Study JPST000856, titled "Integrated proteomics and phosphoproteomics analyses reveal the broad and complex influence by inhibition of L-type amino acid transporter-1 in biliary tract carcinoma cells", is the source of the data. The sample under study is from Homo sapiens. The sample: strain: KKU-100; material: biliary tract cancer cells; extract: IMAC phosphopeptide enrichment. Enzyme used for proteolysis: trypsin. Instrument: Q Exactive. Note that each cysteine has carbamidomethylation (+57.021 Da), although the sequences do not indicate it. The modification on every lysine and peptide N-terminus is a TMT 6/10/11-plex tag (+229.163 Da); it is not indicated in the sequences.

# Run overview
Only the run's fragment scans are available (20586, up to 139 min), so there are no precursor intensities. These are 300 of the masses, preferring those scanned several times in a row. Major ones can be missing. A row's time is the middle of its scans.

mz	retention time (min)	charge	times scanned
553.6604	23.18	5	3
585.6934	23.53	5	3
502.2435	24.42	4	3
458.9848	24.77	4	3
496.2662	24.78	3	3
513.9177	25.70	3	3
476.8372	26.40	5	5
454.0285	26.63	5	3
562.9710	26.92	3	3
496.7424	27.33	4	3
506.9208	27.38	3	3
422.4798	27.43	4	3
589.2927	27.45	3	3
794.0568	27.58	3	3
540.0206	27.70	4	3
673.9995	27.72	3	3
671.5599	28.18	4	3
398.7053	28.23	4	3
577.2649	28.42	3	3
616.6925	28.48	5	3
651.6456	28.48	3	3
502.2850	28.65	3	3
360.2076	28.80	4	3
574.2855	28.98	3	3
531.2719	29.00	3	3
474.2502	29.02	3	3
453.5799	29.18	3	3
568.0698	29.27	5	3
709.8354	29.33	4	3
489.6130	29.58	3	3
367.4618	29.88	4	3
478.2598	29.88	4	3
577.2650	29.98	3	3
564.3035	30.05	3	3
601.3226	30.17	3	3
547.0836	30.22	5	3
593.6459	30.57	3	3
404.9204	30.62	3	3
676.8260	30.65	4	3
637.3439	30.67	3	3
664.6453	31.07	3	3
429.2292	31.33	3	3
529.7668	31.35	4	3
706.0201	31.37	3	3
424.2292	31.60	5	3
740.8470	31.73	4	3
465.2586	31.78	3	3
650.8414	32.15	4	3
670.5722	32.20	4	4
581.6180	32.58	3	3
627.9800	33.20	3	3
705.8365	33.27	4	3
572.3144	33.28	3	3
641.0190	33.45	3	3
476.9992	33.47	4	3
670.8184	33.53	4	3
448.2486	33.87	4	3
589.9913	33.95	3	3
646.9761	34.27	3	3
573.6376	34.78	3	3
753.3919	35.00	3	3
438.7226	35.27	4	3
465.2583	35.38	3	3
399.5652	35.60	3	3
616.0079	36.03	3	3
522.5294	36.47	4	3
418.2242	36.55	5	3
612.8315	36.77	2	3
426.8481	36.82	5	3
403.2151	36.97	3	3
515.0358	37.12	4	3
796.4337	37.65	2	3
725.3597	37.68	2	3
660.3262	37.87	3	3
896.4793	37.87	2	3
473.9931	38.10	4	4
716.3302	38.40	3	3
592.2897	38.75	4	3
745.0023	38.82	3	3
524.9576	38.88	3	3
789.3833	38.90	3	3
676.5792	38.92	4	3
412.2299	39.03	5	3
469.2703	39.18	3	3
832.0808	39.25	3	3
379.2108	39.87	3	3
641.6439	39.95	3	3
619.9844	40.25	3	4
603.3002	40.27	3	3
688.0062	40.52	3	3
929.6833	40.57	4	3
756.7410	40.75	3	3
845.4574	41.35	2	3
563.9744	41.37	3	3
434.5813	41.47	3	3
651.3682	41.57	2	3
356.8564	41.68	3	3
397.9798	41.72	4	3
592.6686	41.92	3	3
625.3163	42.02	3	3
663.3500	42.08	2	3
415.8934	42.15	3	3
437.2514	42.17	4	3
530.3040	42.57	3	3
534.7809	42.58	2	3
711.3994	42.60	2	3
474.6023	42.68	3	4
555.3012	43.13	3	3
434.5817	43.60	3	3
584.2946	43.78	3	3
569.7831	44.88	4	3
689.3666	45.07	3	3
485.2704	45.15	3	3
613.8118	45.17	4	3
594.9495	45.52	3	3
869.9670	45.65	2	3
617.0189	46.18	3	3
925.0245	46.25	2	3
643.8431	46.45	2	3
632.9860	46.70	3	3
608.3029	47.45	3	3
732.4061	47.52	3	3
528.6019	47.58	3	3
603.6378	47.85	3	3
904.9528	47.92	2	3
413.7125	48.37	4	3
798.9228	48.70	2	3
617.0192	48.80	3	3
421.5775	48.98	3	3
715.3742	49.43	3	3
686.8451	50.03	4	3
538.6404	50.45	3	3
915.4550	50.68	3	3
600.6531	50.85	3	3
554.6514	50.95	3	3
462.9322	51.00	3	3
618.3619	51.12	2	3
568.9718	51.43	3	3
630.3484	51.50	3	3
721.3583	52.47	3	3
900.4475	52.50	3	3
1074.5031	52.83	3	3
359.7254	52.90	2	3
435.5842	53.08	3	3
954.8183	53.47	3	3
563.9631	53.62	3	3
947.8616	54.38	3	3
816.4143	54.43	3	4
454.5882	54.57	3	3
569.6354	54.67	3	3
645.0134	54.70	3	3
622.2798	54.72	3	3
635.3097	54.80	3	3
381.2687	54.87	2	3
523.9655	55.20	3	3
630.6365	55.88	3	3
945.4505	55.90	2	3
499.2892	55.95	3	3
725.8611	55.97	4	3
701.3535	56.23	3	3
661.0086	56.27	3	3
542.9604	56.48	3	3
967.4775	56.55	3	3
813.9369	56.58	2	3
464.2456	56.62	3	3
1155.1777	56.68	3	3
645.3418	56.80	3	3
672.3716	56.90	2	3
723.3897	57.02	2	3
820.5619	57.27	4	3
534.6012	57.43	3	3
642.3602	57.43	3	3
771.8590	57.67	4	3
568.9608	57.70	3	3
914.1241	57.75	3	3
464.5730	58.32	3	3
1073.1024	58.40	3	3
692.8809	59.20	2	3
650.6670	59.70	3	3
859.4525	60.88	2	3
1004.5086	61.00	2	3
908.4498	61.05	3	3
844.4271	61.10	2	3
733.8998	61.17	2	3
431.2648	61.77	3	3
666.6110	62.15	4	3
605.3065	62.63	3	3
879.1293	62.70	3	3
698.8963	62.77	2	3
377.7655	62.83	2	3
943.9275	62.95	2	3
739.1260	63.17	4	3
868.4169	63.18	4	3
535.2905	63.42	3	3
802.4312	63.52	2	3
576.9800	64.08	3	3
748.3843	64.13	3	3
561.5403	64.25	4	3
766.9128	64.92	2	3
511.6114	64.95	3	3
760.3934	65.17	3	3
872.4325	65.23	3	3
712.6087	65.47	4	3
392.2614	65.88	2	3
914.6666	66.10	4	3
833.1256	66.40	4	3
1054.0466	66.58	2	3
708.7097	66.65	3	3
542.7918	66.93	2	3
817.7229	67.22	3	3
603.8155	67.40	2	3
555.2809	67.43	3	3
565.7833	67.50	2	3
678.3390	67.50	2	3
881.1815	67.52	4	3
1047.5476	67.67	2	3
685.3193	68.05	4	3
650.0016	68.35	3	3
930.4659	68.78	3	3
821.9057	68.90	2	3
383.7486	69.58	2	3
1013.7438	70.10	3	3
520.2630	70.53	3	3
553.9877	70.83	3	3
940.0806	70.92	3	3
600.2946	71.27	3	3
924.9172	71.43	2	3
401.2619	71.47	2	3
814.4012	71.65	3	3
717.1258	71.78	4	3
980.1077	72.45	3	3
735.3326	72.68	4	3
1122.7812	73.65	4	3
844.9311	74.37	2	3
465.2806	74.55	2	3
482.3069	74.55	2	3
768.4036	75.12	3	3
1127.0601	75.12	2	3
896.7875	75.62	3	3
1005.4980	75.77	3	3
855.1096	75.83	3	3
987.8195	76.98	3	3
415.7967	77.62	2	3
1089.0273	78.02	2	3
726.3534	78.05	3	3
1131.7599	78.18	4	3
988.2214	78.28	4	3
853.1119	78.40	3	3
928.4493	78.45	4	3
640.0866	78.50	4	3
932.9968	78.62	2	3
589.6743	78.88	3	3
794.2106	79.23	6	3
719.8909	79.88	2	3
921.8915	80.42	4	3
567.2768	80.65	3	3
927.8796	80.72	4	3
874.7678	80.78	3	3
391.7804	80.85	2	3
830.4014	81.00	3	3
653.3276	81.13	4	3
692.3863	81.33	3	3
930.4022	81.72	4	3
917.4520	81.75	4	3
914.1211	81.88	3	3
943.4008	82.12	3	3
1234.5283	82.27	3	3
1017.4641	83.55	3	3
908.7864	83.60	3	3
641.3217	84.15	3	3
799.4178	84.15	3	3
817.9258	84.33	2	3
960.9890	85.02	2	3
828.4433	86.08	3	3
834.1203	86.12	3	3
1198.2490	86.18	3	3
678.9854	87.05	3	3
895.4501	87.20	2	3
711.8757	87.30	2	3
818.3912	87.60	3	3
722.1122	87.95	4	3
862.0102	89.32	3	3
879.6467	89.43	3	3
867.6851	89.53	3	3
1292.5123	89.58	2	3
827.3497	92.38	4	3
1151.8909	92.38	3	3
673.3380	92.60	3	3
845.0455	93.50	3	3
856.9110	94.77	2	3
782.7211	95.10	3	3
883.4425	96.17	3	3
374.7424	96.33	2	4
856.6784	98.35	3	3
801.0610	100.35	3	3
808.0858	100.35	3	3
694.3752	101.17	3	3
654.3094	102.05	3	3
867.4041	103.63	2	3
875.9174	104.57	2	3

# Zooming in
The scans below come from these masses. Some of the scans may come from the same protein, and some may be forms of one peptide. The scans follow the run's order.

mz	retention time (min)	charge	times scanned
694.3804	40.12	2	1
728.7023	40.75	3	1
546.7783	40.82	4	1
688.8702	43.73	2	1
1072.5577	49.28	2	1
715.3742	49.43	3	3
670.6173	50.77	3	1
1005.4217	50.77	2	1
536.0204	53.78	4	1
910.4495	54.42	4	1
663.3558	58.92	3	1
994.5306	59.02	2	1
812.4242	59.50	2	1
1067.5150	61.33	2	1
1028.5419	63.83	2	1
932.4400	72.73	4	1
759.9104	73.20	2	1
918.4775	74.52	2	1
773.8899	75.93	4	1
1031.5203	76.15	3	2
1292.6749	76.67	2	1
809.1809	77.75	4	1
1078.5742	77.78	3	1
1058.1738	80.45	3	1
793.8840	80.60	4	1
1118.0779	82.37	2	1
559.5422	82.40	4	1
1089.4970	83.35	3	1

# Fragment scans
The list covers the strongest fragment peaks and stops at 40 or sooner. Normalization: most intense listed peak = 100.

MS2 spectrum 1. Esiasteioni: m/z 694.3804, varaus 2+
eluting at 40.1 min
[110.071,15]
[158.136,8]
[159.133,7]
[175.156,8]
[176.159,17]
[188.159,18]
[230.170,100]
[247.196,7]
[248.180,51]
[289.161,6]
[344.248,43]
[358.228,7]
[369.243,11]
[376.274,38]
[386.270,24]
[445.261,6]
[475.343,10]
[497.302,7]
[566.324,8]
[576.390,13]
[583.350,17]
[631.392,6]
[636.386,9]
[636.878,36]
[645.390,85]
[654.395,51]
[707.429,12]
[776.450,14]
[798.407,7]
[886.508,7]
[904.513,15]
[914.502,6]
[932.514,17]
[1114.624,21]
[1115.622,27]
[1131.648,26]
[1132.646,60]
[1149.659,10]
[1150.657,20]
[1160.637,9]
Annotation: 230.17 whole tag; 645.39 precursor-H3PO4++; 376.27 y1; 386.27 b1; 583.35 b3-H3PO4; 904.51 y6-H3PO4; 776.45 y5-H3PO4; 576.39 y3; 707.43 y4; 475.34 y2; 497.30 b2-NH3; 914.50 b6-H3PO4
Peptide call: RQS[Phospho]MTVK - 99%
Protein: Breakpoint cluster region protein (BCR, P11274)

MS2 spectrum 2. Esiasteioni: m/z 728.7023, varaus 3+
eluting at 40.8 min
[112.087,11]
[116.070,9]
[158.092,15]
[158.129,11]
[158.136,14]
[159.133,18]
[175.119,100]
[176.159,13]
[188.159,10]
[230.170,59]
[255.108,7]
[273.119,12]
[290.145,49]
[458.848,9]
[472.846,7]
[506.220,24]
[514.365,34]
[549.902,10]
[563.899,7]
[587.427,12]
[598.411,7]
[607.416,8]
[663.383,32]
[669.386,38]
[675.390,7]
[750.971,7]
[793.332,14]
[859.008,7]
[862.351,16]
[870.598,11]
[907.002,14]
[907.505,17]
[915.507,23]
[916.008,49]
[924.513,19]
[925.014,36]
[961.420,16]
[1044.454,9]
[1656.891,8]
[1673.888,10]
Annotation: 175.12 y1; 230.17 whole tag; 290.15 y2; 514.37 b3-H3PO4++; 506.22 y4; 961.42 y9-H3PO4; 862.35 y8-H3PO4; 158.09 y1-NH3; 793.33 y7; 587.43 b1; 273.12 y2-NH3; 112.09 immonium R-NH3; 472.85 b2++; 563.90 b4-H3PO4++
Peptide call: KKT[Phospho]VS[Phospho]ASESEDR - 70%; or KKT[Phospho]VSAS[Phospho]ESEDR - 25%
Protein: Cell cycle progression protein 1 (CCPG1, Q9ULG6)

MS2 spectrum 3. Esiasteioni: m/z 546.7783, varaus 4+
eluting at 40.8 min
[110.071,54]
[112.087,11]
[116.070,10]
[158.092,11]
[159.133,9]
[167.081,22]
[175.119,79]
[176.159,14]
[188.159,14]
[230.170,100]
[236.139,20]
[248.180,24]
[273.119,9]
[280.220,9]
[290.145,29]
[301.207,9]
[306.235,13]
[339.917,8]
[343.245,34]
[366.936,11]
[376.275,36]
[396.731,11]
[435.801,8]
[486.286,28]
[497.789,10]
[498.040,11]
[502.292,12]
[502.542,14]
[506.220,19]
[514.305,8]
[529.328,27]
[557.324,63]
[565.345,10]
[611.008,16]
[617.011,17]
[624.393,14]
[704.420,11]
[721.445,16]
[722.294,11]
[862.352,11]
Annotation: 230.17 whole tag; 175.12 y1; 290.15 y2; 506.22 y4; 862.35 y8-H3PO4; 158.09 y1-NH3; 722.29 y6; 112.09 immonium R-NH3; 273.12 y2-NH3
Peptide call: KKT[Phospho]VS[Phospho]ASESEDR - 85%; or KKT[Phospho]VSAS[Phospho]ESEDR - 5%
Protein: Cell cycle progression protein 1 (CCPG1, Q9ULG6)

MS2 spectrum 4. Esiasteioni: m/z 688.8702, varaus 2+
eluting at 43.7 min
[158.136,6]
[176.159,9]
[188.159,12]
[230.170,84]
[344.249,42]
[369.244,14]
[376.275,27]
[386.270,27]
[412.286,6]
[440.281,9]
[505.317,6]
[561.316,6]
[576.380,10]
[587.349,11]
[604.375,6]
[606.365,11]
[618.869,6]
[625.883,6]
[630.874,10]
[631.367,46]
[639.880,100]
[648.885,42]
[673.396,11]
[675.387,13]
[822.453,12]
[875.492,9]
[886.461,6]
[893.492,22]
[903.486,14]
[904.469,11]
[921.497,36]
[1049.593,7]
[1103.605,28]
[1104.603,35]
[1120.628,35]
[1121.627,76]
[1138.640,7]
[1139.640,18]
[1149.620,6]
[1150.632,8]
Annotation: 639.88 precursor-H3PO4++; 230.17 whole tag; 376.28 y1; 386.27 b1; 893.49 y6-H3PO4; 903.49 b6-H3PO4; 675.39 y4-H3PO4; 822.45 y5-H3PO4; 587.35 b3-NH3; 673.40 b4-H3PO4; 606.37 y3; 576.38 a3; 440.28 b2-NH3; 604.38 b3; 505.32 y2
Peptide call: RAFS[Phospho]TEK - 95%
Protein: Actin-related protein 10 (ACTR10, Q9NZ32)

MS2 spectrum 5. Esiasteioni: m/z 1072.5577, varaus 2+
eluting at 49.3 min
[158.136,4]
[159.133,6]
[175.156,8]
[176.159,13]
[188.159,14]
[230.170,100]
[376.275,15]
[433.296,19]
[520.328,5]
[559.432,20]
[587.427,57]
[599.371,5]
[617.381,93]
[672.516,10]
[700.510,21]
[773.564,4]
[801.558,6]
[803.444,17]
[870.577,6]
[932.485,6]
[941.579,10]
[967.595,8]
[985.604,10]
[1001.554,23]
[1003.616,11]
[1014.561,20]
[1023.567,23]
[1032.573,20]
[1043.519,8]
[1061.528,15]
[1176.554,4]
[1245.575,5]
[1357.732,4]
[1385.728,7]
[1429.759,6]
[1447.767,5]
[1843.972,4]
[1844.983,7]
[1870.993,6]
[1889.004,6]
Annotation: 230.17 whole tag; 617.38 y4; 587.43 b1; 1023.57 precursor-H3PO4++; 700.51 b2; 559.43 a1; 433.30 y2; 803.44 y6; 376.28 y1; 1061.53 y8; 672.52 a2; 985.60 b5-H3PO4; 1043.52 y8-H2O; 801.56 b3; 870.58 b4-H3PO4; 1429.76 b9-H3PO4; 932.49 y7; 520.33 y3; 599.37 y4-H2O; 1245.58 y10-H3PO4; 1176.55 y9; 773.56 a3
Peptide call: KLTS[Phospho]DEEGEPSGK - 99%
Protein: RNA polymerase-associated protein LEO1 (LEO1, Q8WVC0)

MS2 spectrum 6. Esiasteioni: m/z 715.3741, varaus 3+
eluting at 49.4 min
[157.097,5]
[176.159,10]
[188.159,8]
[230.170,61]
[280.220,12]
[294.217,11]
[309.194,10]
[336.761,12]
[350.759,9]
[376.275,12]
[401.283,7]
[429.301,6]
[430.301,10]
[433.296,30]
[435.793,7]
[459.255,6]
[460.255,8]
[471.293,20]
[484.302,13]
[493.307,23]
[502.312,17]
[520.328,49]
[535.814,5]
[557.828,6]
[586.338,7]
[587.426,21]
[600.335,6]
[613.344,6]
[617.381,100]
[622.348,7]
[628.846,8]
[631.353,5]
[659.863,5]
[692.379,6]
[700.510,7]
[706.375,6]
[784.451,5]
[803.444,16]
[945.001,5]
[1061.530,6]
The same neutral mass as scan 5, at another charge and at about the same time. The peaks in common include that scan's b1, b2, y1, y2, y3, y4, y6 and y8.
Annotation: 617.38 y4; 230.17 whole tag; 520.33 y3; 433.30 y2; 493.31 b5-H3PO4++; 587.43 b1; 502.31 y3-H2O; 803.44 y6; 376.28 y1; 294.22 b1++; 309.19 y4++; 350.76 b2++; 700.51 b2; 401.28 b3++; 435.79 b4-H3PO4++; 622.35 b7-H3PO4++; 557.83 b6-H3PO4++; 1061.53 y8
Peptide call: KLTS[Phospho]DEEGEPSGK - 95%
Protein: RNA polymerase-associated protein LEO1 (LEO1, Q8WVC0)

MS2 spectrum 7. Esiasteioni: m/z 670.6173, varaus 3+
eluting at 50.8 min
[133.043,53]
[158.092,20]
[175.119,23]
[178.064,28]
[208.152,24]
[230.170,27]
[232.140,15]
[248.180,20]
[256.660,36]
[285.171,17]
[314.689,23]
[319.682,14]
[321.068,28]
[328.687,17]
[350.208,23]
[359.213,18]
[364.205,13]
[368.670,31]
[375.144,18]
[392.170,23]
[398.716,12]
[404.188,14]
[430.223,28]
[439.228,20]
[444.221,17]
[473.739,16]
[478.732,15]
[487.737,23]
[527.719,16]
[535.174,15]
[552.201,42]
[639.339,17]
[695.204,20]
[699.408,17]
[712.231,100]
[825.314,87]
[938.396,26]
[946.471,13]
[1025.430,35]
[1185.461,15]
Annotation: 712.23 y5; 825.31 y6; 133.04 immonium C(cam); 552.20 y4; 256.66 b3-H3PO4++; 1025.43 y8; 368.67 b5-H2O++; 321.07 int. CC; 230.17 whole tag; 938.40 y7; 487.74 b8-H3PO4++; 392.17 y3; 175.12 y1; 695.20 y5-NH3; 158.09 y1-NH3; 375.14 y3-NH3; 328.69 b5-H3PO4++; 444.22 b7-H3PO4++; 285.17 b4-H3PO4++; 527.72 b8-H2O++; 232.14 y2; 535.17 y4-NH3; 1185.46 y9; 404.19 b6-H2O++; 364.21 b6-H3PO4++
Peptide call: RGS[Phospho]GSACSLLCCCGR - 98%
Protein: Mucolipin-1 (MCOLN1, Q9GZU1)

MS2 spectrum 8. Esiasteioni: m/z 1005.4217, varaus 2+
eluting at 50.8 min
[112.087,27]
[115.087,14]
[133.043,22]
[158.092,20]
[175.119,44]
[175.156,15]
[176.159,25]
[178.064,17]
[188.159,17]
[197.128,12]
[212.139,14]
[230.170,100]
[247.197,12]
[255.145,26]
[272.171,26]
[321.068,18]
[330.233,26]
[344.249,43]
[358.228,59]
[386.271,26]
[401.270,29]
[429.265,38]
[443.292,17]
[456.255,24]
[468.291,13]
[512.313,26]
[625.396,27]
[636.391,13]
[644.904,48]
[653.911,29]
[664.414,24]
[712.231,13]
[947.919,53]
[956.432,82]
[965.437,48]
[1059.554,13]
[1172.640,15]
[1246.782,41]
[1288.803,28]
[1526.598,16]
Annotation: 230.17 whole tag; 956.43 precursor-H3PO4++; 175.12 y1; 112.09 immonium R-NH3; 512.31 b3-H3PO4; 386.27 b1; 133.04 immonium C(cam); 158.09 y1-NH3; 443.29 b2; 1526.60 y14-H3PO4; 712.23 y5
Peptide call: RGS[Phospho]GSACSLLCCCGR - 45%; or RGSGSACS[Phospho]LLCCCGR - 20%; or RGSGS[Phospho]ACSLLCCCGR - 20%
Protein: Mucolipin-1 (MCOLN1, Q9GZU1)

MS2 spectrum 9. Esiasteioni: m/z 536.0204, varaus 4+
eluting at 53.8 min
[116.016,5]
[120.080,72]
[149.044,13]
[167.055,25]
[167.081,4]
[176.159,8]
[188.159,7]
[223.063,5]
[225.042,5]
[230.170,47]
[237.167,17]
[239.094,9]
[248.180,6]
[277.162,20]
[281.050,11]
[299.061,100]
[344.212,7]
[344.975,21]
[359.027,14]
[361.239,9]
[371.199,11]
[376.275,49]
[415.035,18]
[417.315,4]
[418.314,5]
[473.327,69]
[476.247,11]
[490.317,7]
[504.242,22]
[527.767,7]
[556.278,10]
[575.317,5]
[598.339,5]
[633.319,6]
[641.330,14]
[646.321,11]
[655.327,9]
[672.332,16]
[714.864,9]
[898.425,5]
Annotation: 120.08 immonium F; 473.33 y2; 376.28 y1; 230.17 whole tag; 504.24 b3; 237.17 y2++; 672.33 b5-H3PO4; 476.25 a3; 556.28 b9-H3PO4++; 655.33 b11-H3PO4++; 527.77 b8-H3PO4++; 344.21 b2; 898.43 b7-H3PO4
Peptide call: GGCVS[Phospho]PERGPTFNPK - 99%
Protein: Zinc finger protein 777 (ZNF777, Q9ULD5)

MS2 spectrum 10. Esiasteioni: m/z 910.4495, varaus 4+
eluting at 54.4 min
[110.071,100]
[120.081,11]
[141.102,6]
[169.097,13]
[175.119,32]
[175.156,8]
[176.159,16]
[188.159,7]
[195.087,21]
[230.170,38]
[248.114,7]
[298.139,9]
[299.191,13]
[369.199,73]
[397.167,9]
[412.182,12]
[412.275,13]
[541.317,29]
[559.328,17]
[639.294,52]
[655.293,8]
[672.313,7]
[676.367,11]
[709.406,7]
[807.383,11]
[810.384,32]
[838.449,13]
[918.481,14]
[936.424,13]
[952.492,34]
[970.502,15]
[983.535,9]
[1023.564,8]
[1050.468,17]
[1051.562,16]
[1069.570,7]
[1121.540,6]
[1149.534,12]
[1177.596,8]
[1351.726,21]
Annotation: 110.07 immonium H; 369.20 y3; 639.29 b3; 230.17 whole tag; 952.49 b7-H3PO4; 175.12 y1; 810.38 y8; 541.32 b3-H3PO4; 195.09 int. HG; 1351.73 y11; 1050.47 b7; 1051.56 b8-H3PO4; 918.48 y16++; 936.42 b6; 412.28 b2-H3PO4; 838.45 b6-H3PO4; 169.10 int. PA; 412.18 int. PAEN; 1149.53 b8; 120.08 immonium F; 807.38 b5; 676.37 y11++; 397.17 b1; 298.14 int. EPA; 709.41 b5-H3PO4; 672.31 b10++; 141.10 int. PA-CO; 1121.54 a8
Peptide call: S[Phospho]LEPAENVHGAGGGAFPASQTPSKPASADGHR - 90%
Protein: Proto-oncogene tyrosine-protein kinase Src (SRC, P12931)

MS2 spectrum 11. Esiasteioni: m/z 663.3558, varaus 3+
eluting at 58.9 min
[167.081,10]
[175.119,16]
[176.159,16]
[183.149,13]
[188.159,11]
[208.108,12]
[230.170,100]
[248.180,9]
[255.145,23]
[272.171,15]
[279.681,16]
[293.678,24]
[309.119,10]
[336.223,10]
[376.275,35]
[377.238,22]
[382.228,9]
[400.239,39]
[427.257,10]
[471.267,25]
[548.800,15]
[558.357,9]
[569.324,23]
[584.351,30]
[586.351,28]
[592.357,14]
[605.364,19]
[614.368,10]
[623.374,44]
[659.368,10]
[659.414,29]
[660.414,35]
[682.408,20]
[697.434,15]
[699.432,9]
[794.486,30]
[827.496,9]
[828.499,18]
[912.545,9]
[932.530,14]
Annotation: 230.17 whole tag; 794.49 y7; 584.35 y5; 586.35 b3; 471.27 y4; 293.68 b3++; 569.32 b3-NH3; 255.15 y2-NH3; 682.41 b4-NH3; 175.12 y1; 697.43 y6; 548.80 b9-H3PO4++; 272.17 y2; 427.26 b6++; 558.36 a3; 699.43 b4
Peptide call: RAELPGSSS[Phospho]PLLAQPR - 75%; or RAELPGSS[Phospho]SPLLAQPR - 15%; or RAELPGS[Phospho]SSPLLAQPR - 10%
Protein: Rho GTPase-activating protein 39 (ARHGAP39, Q9C0H5)

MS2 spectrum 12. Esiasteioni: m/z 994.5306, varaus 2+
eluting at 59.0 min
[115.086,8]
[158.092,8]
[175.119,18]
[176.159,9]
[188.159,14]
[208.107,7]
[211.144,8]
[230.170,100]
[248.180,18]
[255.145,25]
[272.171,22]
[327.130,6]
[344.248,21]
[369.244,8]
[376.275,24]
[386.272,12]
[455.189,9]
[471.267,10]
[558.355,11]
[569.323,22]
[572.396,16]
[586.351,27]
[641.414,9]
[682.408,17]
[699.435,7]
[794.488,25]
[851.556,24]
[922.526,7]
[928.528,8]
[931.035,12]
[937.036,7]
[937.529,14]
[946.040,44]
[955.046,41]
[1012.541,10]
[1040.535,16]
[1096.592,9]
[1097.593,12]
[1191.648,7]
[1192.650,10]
Annotation: 230.17 whole tag; 586.35 b3; 255.15 y2-NH3; 794.49 y7; 569.32 b3-NH3; 272.17 y2; 175.12 y1; 682.41 b4-NH3; 386.27 b1; 1097.59 b9-H3PO4 M+1; 558.36 a3; 471.27 y4; 1096.59 b9-H3PO4; 158.09 y1-NH3; 699.44 b4; 922.53 b7-H2O; 1191.65 y12-H3PO4
Peptide call: RAELPGSSS[Phospho]PLLAQPR - 65%; or RAELPGS[Phospho]SSPLLAQPR - 20%; or RAELPGSS[Phospho]SPLLAQPR - 5%
Protein: Rho GTPase-activating protein 39 (ARHGAP39, Q9C0H5)

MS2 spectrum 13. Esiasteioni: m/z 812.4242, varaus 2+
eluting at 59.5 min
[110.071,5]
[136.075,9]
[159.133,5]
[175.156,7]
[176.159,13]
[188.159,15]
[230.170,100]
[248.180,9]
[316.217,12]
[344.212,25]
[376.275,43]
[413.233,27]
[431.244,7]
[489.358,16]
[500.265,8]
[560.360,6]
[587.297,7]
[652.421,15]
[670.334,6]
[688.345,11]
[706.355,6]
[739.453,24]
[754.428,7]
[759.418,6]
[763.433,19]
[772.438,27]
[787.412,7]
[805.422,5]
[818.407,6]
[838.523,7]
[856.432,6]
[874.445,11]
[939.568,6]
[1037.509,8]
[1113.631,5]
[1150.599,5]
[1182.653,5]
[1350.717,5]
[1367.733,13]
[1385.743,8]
Annotation: 230.17 whole tag; 376.28 y1; 413.23 b2-H3PO4; 344.21 b1; 739.45 y4; 763.43 precursor-H3PO4++; 489.36 y2; 652.42 y3; 316.22 a1; 688.35 b5-H3PO4; 874.45 b7-H3PO4; 136.08 immonium Y; 1037.51 b8-H3PO4; 500.27 b3-H3PO4; 787.41 b6-H3PO4; 587.30 b4-H3PO4; 838.52 y5; 939.57 y6; 1182.65 y9-H3PO4; 1113.63 y8; 1150.60 b9-H3PO4
Peptide call: NS[Phospho]SSTVSYLK - 55%; or NSS[Phospho]STVSYLK - 20%; or NSSS[Phospho]TVSYLK - 20%
Protein: Phospholipid-transporting ATPase ABCA1 (ABCA1, O95477)

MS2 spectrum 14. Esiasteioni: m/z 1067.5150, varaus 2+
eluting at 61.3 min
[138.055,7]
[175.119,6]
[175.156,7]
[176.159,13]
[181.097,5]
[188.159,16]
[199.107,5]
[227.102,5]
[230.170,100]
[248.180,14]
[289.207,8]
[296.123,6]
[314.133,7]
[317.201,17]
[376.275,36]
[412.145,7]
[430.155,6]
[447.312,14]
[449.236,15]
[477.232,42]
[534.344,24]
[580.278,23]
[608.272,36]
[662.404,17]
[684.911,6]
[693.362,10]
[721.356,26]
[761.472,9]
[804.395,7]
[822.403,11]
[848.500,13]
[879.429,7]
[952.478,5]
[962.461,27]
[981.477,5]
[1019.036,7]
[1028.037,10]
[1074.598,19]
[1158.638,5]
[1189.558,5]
Annotation: 230.17 whole tag; 477.23 b2; 376.28 y1; 608.27 b3; 962.46 b7-H3PO4; 721.36 b4; 534.34 y3; 580.28 a3; 1074.60 y8; 317.20 b1; 662.40 y4; 449.24 a2; 447.31 y2; 848.50 y6; 822.40 b5; 693.36 a4; 761.47 y5; 289.21 a1; 314.13 int. PES; 879.43 b6; 804.40 b5-H2O; 296.12 int. PES-H2O; 227.10 int. PE; 199.11 int. PE-CO
Peptide call: SCMLTGT[Phospho]PESVQSAK - 99%
Protein: Far upstream element-binding protein 1 (FUBP1, Q96AE4)

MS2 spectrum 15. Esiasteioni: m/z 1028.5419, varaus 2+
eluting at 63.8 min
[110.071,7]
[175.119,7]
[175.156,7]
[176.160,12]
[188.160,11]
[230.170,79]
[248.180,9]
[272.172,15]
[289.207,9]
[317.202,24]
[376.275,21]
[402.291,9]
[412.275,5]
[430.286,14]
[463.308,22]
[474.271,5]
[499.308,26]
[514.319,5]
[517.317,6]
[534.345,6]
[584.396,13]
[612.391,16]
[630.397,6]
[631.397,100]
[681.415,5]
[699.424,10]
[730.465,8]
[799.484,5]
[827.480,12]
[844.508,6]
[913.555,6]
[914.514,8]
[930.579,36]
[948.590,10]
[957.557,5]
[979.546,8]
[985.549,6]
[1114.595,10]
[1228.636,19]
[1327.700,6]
Annotation: 631.40 y4; 230.17 whole tag; 499.31 b3-H2O; 317.20 b1; 463.31 y2; 376.28 y1; 1228.64 b10-H3PO4; 612.39 b4-H2O; 430.29 b2; 827.48 b6-H3PO4; 1114.60 b9-H3PO4; 699.42 b5-H3PO4; 402.29 a2; 289.21 a1; 730.47 y5; 914.51 b7-H3PO4; 979.55 precursor-H3PO4++; 517.32 b3; 630.40 b4; 534.35 y3; 1327.70 b11-H3PO4; 985.55 b8-H3PO4; 844.51 y6; 412.28 b2-H2O
Peptide call: SISLS[Phospho]QSAENVPASK - 75%; or SISLSQS[Phospho]AENVPASK - 20%
Protein: Guanine nucleotide exchange factor subunit RIC1 (RIC1, Q4ADV7)

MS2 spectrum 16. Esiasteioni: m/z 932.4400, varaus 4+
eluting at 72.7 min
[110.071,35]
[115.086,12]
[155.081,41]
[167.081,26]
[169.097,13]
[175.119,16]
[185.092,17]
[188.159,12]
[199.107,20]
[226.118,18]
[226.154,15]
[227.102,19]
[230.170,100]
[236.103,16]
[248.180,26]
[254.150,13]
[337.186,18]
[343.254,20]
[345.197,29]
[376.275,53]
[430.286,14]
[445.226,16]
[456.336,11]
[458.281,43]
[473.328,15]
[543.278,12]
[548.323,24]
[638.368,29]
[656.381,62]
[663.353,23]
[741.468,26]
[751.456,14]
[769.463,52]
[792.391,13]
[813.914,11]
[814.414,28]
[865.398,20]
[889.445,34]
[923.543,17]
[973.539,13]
Annotation: 230.17 whole tag; 376.28 y1; 110.07 immonium H; 889.45 y6; 548.32 y3; 663.35 y4; 343.25 b1; 445.23 y6++; 792.39 y5; 973.54 b6; 813.91 b13++; 456.34 b2
Peptide call: LLHQHDGSGSLHDIQLSLPS[Phospho]S[Phospho]PEPEDGDK - 35%; or LLHQHDGSGSLHDIQLS[Phospho]LPSS[Phospho]PEPEDGDK - 35%; or LLHQHDGSGSLHDIQLS[Phospho]LPS[Phospho]SPEPEDGDK - 10%
Protein: Serine-rich coiled-coil domain-containing protein 2 (CCSER2, Q9H7U1)

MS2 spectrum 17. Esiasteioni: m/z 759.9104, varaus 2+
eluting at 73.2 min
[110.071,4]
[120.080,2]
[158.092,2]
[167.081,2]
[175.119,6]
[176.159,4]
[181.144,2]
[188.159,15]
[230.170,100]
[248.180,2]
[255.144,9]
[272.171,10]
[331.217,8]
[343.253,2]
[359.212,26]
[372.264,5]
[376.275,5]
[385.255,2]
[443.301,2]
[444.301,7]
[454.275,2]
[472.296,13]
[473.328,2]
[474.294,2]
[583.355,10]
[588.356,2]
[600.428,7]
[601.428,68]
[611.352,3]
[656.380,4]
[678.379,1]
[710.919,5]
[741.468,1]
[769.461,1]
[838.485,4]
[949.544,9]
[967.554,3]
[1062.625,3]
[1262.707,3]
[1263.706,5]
Annotation: 230.17 whole tag; 359.21 b1; 472.30 b2; 272.17 y2; 583.36 y5; 949.54 y9-H3PO4; 255.14 y2-NH3; 331.22 a1; 444.30 a2; 175.12 y1; 710.92 precursor-H3PO4++; 838.49 b6-H3PO4; 656.38 b4; 1062.63 y10-H3PO4; 158.09 y1-NH3; 385.26 y3; 741.47 a5; 769.46 b5
Peptide call: EIPSLS[Phospho]PTIPR - 99%
Protein: Zinc finger protein 777 (ZNF777, Q9ULD5)

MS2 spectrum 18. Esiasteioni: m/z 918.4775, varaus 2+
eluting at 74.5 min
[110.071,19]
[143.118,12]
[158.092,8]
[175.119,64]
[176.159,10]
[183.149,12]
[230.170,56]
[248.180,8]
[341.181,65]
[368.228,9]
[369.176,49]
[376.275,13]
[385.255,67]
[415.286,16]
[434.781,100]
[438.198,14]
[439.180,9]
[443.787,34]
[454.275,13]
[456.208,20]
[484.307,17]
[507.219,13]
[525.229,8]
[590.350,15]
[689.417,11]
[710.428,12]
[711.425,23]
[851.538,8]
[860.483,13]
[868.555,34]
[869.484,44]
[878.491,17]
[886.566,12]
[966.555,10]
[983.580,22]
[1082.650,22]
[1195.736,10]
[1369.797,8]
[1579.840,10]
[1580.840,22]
Annotation: 175.12 y1; 230.17 whole tag; 869.48 precursor-H3PO4++; 983.58 y8; 110.07 immonium H; 966.56 y8-NH3; 158.09 y1-NH3
Peptide call: AFTHS[Phospho]STLTRHLR - 40%; or AFT[Phospho]HSSTLTRHLR - 10%
Protein: Zinc finger protein 554 (ZNF554, Q86TJ5), if the peptide is right

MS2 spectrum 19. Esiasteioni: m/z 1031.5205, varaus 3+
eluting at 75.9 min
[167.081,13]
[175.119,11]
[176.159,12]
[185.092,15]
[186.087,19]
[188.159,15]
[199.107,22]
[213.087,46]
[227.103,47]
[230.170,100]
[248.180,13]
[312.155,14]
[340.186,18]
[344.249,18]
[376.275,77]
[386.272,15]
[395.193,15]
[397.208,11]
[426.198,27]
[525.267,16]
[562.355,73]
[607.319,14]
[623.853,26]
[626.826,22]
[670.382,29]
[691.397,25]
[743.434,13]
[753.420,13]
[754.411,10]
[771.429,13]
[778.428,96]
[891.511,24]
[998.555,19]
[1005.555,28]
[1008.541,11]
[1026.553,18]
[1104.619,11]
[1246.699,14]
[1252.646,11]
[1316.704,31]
Annotation: 230.17 whole tag; 778.43 y4; 376.28 y1; 562.36 y2; 227.10 int. PE; 213.09 int. PD; 1316.70 y9; 670.38 b4-H2O; 1005.56 y6; 426.20 b5-H2O++; 691.40 y3; 891.51 y5; 626.83 b10-H3PO4++; 199.11 int. PE-CO; 186.09 int. GQ; 340.19 int. PEL; 1026.55 b8-H3PO4; 525.27 int. PELGQ; 386.27 b1; 185.09 int. PS; 312.16 int. PDV; 771.43 b5-H3PO4; 167.08 int. PS-H2O; 397.21 int. PELG; 1252.65 b10-H3PO4; 1104.62 y7
Peptide call: RQSST[Phospho]PSAPELGQQPDVNISEWK - 50%; or RQSS[Phospho]TPSAPELGQQPDVNISEWK - 20%; or RQSSTPS[Phospho]APELGQQPDVNISEWK - 15%; or RQS[Phospho]STPSAPELGQQPDVNISEWK - 10%
Protein: Isoform 2 of Phosphorylase b kinase regulatory subunit beta (PHKB, Q93100-2) (or a close relative)

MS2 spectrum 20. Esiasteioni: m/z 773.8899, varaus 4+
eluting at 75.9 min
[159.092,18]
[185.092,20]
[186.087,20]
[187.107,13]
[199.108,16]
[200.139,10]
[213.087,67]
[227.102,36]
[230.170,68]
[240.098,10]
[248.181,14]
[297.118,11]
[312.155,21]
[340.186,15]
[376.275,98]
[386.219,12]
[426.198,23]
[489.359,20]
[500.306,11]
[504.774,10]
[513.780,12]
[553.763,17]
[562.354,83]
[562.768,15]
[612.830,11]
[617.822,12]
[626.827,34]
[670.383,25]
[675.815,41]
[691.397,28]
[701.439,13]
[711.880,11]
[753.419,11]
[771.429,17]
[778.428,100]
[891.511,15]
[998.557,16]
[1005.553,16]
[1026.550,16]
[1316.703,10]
Annotation: 778.43 y4; 376.28 y1; 562.35 y2; 230.17 whole tag; 213.09 int. PD; 675.82 b10++; 227.10 int. PE; 626.83 b10-H3PO4++; 691.40 y3; 670.38 b4-H2O; 426.20 b5-H2O++; 312.16 int. PDV; 185.09 int. PS; 186.09 int. GQ; 159.09 immonium W; 771.43 b5-H3PO4; 553.76 b8-H2O++; 1005.55 y6; 1026.55 b8-H3PO4; 199.11 int. PE-CO; 891.51 y5; 562.77 b8++; 340.19 int. PEL; 513.78 b8-H3PO4++; 386.22 b5-H3PO4++; 711.88 b12-H3PO4++; 1316.70 y9
Peptide call: RQSST[Phospho]PSAPELGQQPDVNISEWK - 60%; or RQSS[Phospho]TPSAPELGQQPDVNISEWK - 25%; or RQS[Phospho]STPSAPELGQQPDVNISEWK - 15%
Protein: Isoform 2 of Phosphorylase b kinase regulatory subunit beta (PHKB, Q93100-2) (or a close relative)

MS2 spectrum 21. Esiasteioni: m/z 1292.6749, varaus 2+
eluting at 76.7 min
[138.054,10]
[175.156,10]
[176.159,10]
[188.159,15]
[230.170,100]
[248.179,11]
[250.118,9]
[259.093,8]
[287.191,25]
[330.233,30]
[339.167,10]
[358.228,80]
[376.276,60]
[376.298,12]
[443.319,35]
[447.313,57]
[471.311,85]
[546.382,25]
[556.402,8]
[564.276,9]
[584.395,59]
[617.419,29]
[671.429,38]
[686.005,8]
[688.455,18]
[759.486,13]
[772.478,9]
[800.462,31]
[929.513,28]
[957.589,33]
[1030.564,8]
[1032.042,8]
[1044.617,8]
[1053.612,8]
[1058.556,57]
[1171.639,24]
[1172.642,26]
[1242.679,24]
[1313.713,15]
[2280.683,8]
Annotation: 230.17 whole tag; 471.31 b3; 358.23 b2; 376.28 y1; 584.40 b4; 1058.56 b8; 447.31 y2; 671.43 b5; 443.32 a3; 957.59 y8; 800.46 b6; 330.23 a2; 617.42 y4; 929.51 b7; 1172.64 b9 M+1; 287.19 b1; 546.38 y3; 1242.68 b10; 1171.64 b9; 688.46 y5; 1313.71 b11; 759.49 y6; 772.48 a6; 1030.56 a8; 556.40 a4; 259.09 int. EE
Peptide call: GAILSEEELAAM[Oxidation]S[Phospho]PTAAAVAK - 99%
Protein: Nucleoprotein TPR (TPR, P12270)

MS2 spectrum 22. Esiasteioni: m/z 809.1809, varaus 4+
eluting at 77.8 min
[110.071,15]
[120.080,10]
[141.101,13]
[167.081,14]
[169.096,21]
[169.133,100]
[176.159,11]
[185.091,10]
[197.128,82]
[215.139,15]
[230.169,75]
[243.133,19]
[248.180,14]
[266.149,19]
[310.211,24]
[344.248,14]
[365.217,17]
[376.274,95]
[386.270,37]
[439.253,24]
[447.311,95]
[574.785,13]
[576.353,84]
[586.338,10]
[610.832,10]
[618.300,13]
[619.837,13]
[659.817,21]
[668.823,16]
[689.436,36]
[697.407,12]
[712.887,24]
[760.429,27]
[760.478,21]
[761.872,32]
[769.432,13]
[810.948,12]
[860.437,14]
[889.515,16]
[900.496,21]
Annotation: 169.13 int. PV-CO; 447.31 y2; 376.27 y1; 576.35 y3; 197.13 int. PV; 230.17 whole tag; 386.27 b1; 689.44 y4; 761.87 b12++; 310.21 int. PVI; 439.25 int. PVIE; 712.89 b12-H3PO4++; 760.48 y5; 169.10 int. PA; 266.15 int. PAP; 243.13 int. IE; 365.22 int. PAPV; 668.82 b10-H2O++; 889.52 y6; 215.14 int. IE-CO; 167.08 int. PS-H2O; 141.10 int. PA-CO; 810.95 b14-H3PO4++; 185.09 int. PS
Peptide call: RPSTSQTVST[Phospho]PAPVPVIESTEAIEAK - 50%; or RPSTSQTVS[Phospho]TPAPVPVIESTEAIEAK - 15%; or RPSTSQT[Phospho]VSTPAPVPVIESTEAIEAK - 10%; or RPSTS[Phospho]QTVSTPAPVPVIESTEAIEAK - 5%
Protein: Nucleoprotein TPR (TPR, P12270), if the peptide is right

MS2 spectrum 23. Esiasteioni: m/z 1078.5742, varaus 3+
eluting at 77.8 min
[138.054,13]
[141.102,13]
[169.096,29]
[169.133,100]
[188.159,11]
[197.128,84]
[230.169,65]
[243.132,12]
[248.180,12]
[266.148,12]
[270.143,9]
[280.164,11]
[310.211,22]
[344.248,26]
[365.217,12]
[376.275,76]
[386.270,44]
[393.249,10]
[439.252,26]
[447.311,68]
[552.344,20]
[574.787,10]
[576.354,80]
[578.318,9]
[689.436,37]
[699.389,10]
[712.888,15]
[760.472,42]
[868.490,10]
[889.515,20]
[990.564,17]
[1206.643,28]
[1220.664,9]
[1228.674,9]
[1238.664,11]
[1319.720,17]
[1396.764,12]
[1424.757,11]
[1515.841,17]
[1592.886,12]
Annotation: 169.13 int. PV-CO; 197.13 int. PV; 576.35 y3; 376.28 y1; 447.31 y2; 230.17 whole tag; 386.27 b1; 760.47 y5; 689.44 y4; 169.10 int. PA; 1206.64 y9; 439.25 int. PVIE; 310.21 int. PVI; 889.52 y6; 552.34 b3-H3PO4; 1319.72 y10; 1515.84 y12; 990.56 y7; 712.89 b12-H3PO4++; 141.10 int. PA-CO; 243.13 int. IE; 365.22 int. PAPV; 266.15 int. PAP; 1424.76 b12-H3PO4; 280.16 y3-NH3++; 574.79 b8-H2O++; 393.25 int. PVPV; 270.14 int. TPA; 578.32 b9-H3PO4++
Peptide call: RPS[Phospho]TSQTVSTPAPVPVIESTEAIEAK - 30%; or RPSTSQTVS[Phospho]TPAPVPVIESTEAIEAK - 25%; or RPSTSQT[Phospho]VSTPAPVPVIESTEAIEAK - 15%; or RPSTS[Phospho]QTVSTPAPVPVIESTEAIEAK - 10%
Protein: Nucleoprotein TPR (TPR, P12270), if the peptide is right

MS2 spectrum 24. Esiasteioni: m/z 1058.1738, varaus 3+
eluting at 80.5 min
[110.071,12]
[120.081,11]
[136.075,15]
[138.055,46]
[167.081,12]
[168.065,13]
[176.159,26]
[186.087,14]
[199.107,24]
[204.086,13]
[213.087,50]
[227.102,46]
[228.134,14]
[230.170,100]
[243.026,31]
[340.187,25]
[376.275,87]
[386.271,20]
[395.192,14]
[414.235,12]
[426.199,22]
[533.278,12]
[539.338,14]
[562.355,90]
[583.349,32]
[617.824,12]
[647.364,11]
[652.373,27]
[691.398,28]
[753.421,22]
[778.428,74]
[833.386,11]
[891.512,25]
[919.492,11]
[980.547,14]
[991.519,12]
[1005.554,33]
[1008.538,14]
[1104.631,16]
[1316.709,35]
Annotation: 230.17 whole tag; 562.36 y2; 376.28 y1; 778.43 y4; 213.09 int. PD; 227.10 int. PE; 1316.71 y9; 1005.55 y6; 583.35 b3-H3PO4; 691.40 y3; 340.19 int. PEL; 891.51 y5; 199.11 int. PE-CO; 426.20 b5-H3PO4++; 386.27 b1; 1104.63 y7; 228.13 int. NI; 186.09 int. GQ; 414.24 int. VNIS
Peptide call: RQS[Phospho]ST[Phospho]PSAPELGQQPDVNISEWK - 55%; or RQSS[Phospho]T[Phospho]PSAPELGQQPDVNISEWK - 25%; or RQS[Phospho]S[Phospho]TPSAPELGQQPDVNISEWK - 10%
Protein: Isoform 2 of Phosphorylase b kinase regulatory subunit beta (PHKB, Q93100-2) (or a close relative)

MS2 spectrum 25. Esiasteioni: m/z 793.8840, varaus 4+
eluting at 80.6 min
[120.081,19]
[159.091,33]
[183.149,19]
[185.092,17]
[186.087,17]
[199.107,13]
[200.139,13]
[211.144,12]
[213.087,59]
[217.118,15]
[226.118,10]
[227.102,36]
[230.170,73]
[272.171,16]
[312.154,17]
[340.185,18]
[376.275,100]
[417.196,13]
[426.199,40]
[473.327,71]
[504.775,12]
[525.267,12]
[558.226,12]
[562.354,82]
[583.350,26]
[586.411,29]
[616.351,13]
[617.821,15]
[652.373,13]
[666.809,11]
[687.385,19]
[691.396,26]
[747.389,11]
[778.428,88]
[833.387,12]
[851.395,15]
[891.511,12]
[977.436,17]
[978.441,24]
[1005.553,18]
Annotation: 376.28 y1; 778.43 y4; 562.35 y2; 230.17 whole tag; 213.09 int. PD; 426.20 b5-H3PO4++; 227.10 int. PE; 159.09 immonium W; 583.35 b3-H3PO4; 691.40 y3; 340.19 int. PEL; 1005.55 y6; 977.44 b15++; 312.15 int. PDV; 186.09 int. GQ; 185.09 int. PS; 851.40 b5-H3PO4; 199.11 int. PE-CO; 558.23 b7-H2O++; 891.51 y5; 525.27 int. PELGQ; 666.81 b10-H3PO4++; 226.12 int. QP
Peptide call: RQS[Phospho]ST[Phospho]PSAPELGQQPDVNISEWK - 50%; or RQSS[Phospho]T[Phospho]PSAPELGQQPDVNISEWK - 25%; or RQS[Phospho]S[Phospho]TPSAPELGQQPDVNISEWK - 15%
Protein: Isoform 2 of Phosphorylase b kinase regulatory subunit beta (PHKB, Q93100-2) (or a close relative)

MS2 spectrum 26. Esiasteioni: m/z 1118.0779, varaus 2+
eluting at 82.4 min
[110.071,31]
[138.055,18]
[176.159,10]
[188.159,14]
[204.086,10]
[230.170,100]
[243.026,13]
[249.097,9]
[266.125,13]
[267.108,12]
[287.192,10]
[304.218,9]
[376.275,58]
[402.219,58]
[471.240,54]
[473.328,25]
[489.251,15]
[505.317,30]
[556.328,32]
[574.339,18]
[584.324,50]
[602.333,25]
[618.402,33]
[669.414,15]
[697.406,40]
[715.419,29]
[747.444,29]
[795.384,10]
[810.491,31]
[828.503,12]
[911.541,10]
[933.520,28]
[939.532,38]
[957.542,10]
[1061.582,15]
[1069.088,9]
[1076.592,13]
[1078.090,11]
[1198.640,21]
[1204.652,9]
Annotation: 230.17 whole tag; 376.28 y1; 402.22 b2; 471.24 b3-H3PO4; 584.32 b4-H3PO4; 697.41 b5-H3PO4; 939.53 b7-H3PO4; 618.40 y3; 110.07 immonium H; 810.49 b6-H3PO4; 505.32 y2; 747.44 y4; 933.52 y5; 1198.64 y7; 1061.58 y6; 266.13 int. HQ; 1076.59 b8-H3PO4; 267.11 int. EH; 795.38 b5; 287.19 b1; 1069.09 precursor-H3PO4++; 1204.65 b9-H3PO4; 249.10 int. EH-H2O
Peptide call: GDS[Phospho]LILEHQWELEK - 99%
Protein: Kinesin-like protein KIF1B (KIF1B, O60333)

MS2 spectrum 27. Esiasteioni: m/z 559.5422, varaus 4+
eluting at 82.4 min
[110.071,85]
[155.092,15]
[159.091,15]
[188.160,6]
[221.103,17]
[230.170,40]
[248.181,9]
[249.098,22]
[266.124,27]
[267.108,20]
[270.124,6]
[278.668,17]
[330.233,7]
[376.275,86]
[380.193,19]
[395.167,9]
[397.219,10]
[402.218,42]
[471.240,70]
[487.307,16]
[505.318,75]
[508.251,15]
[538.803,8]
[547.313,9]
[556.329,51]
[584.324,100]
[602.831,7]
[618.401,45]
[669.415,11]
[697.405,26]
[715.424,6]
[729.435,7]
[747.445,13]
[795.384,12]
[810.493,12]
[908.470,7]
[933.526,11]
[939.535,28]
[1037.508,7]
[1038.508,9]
The same neutral mass as scan 26, at another charge and at about the same time. Recurring here: scan 26's b2, b5, y1, y2, y3, y4 and y5.
Annotation: 584.32 b4-H3PO4; 376.28 y1; 110.07 immonium H; 505.32 y2; 471.24 b3-H3PO4; 618.40 y3; 402.22 b2; 230.17 whole tag; 939.54 b7-H3PO4; 266.12 int. HQ; 697.41 b5-H3PO4; 249.10 int. EH-H2O; 267.11 int. EH; 380.19 int. LEH; 487.31 y2-H2O; 508.25 int. LEHQ; 159.09 immonium W; 747.45 y4; 795.38 b5; 810.49 b6-H3PO4; 933.53 y5; 395.17 int. EHQ; 1038.51 b7 M+1; 538.80 b8-H3PO4++; 602.83 b9-H3PO4++; 908.47 b6; 1037.51 b7; 729.44 y4-H2O
Peptide call: GDS[Phospho]LILEHQWELEK - 99%
Protein: Kinesin-like protein KIF1B (KIF1B, O60333)

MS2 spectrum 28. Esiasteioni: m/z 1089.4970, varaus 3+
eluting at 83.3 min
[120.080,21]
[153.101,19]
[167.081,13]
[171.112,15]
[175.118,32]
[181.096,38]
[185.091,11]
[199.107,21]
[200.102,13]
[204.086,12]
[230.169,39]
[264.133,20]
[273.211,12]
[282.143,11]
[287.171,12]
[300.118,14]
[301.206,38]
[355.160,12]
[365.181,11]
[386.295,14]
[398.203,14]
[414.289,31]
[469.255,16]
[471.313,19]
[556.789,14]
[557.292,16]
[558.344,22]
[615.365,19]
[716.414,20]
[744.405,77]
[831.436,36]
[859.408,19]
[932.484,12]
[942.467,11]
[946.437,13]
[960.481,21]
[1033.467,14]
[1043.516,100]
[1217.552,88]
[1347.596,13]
Annotation: 1043.52 b9-H3PO4; 1217.55 y11; 744.41 b6; 230.17 whole tag; 301.21 b1; 181.10 int. TP-H2O; 831.44 b7; 175.12 y1; 414.29 b2; 558.34 b4; 120.08 immonium F; 199.11 int. TP; 960.48 b8; 716.41 a6; 264.13 int. PPS-H2O; 859.41 y7; 471.31 b3; 615.37 b5; 469.26 y3; 171.11 int. IG; 398.20 int. PTAQ; 1033.47 y9; 386.30 a2; 200.10 int. AQ; 946.44 y8; 167.08 int. PS-H2O; 273.21 a1; 932.48 a8; 355.16 int. QEP; 282.14 int. PPS; 185.09 int. PS; 942.47 b8-H2O
Peptide call: AIGSGESET[Phospho]PPSTPTAQEPSSSGGFEFFR - 80%; or AIGSGESETPPST[Phospho]PTAQEPSSSGGFEFFR - 10%
Protein: Guanine nucleotide exchange factor subunit RIC1 (RIC1, Q4ADV7)

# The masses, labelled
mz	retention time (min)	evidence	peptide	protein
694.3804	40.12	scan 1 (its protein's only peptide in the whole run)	RQS[Phospho]MTVK	BCR (rests on one peptide)
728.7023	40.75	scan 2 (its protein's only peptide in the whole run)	KKT[Phospho]VS[Phospho]ASESEDR (site uncertain)	CCPG1 (rests on one peptide)
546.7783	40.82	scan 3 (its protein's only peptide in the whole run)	KKT[Phospho]VS[Phospho]ASESEDR (site uncertain)	CCPG1 (rests on one peptide)
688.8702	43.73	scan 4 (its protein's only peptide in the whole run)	RAFS[Phospho]TEK	ACTR10 (rests on one peptide)
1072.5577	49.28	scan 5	KLTS[Phospho]DEEGEPSGK	LEO1
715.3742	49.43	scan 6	KLTS[Phospho]DEEGEPSGK	LEO1
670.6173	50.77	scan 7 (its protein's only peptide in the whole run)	RGS[Phospho]GSACSLLCCCGR	MCOLN1 (rests on one peptide)
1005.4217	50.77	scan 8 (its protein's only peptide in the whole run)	RGS[Phospho]GSACSLLCCCGR (site uncertain)	MCOLN1 (rests on one peptide)
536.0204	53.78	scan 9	GGCVS[Phospho]PERGPTFNPK	ZNF777
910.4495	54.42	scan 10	S[Phospho]LEPAENVHGAGGGAFPASQTPSKPASADGHR	SRC
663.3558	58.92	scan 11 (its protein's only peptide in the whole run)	RAELPGSSS[Phospho]PLLAQPR (site uncertain)	ARHGAP39 (rests on one peptide)
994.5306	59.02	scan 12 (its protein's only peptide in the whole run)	RAELPGSSS[Phospho]PLLAQPR (site uncertain)	ARHGAP39 (rests on one peptide)
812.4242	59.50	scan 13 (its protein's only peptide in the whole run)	NS[Phospho]SSTVSYLK (site uncertain)	ABCA1 (rests on one peptide)
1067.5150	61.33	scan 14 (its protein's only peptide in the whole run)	SCMLTGT[Phospho]PESVQSAK	FUBP1 (rests on one peptide)
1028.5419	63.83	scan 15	SISLS[Phospho]QSAENVPASK (site uncertain)	RIC1
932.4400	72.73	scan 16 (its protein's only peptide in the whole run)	LLHQHDGSGSLHDIQLSLPS[Phospho]S[Phospho]PEPEDGDK (site uncertain)	CCSER2 (rests on one peptide)
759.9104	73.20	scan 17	EIPSLS[Phospho]PTIPR	ZNF777
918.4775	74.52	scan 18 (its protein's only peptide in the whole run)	AFTHS[Phospho]STLTRHLR (only a guess)	ZNF554, if the peptide is right (rests on one peptide)
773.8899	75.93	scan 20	RQSST[Phospho]PSAPELGQQPDVNISEWK (site uncertain)	PHKB (or a close relative)
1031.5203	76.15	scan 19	RQSST[Phospho]PSAPELGQQPDVNISEWK (site uncertain)	PHKB (or a close relative)
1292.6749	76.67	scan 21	GAILSEEELAAM[Oxidation]S[Phospho]PTAAAVAK	TPR
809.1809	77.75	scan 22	RPSTSQTVST[Phospho]PAPVPVIESTEAIEAK (uncertain)	TPR, if the peptide is right
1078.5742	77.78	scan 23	RPS[Phospho]TSQTVSTPAPVPVIESTEAIEAK (only a guess)	TPR, if the peptide is right
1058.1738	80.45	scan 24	RQS[Phospho]ST[Phospho]PSAPELGQQPDVNISEWK (site uncertain)	PHKB (or a close relative)
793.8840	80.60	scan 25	RQS[Phospho]ST[Phospho]PSAPELGQQPDVNISEWK (site uncertain)	PHKB (or a close relative)
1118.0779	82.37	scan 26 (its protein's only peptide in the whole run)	GDS[Phospho]LILEHQWELEK	KIF1B (rests on one peptide)
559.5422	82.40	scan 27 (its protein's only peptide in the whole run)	GDS[Phospho]LILEHQWELEK	KIF1B (rests on one peptide)
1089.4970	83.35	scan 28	AIGSGESET[Phospho]PPSTPTAQEPSSSGGFEFFR (site uncertain)	RIC1

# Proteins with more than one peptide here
- Scans 9 and 17: 2 peptides of Zinc finger protein 777 (ZNF777, Q9ULD5). These scans cover residues 42-52 and 600-614 of its 831 residues.
- Scans 15 and 28: 2 peptides of Guanine nucleotide exchange factor subunit RIC1 (RIC1, Q4ADV7). These scans cover residues 984-1012 and 1015-1029 of its 1423 residues.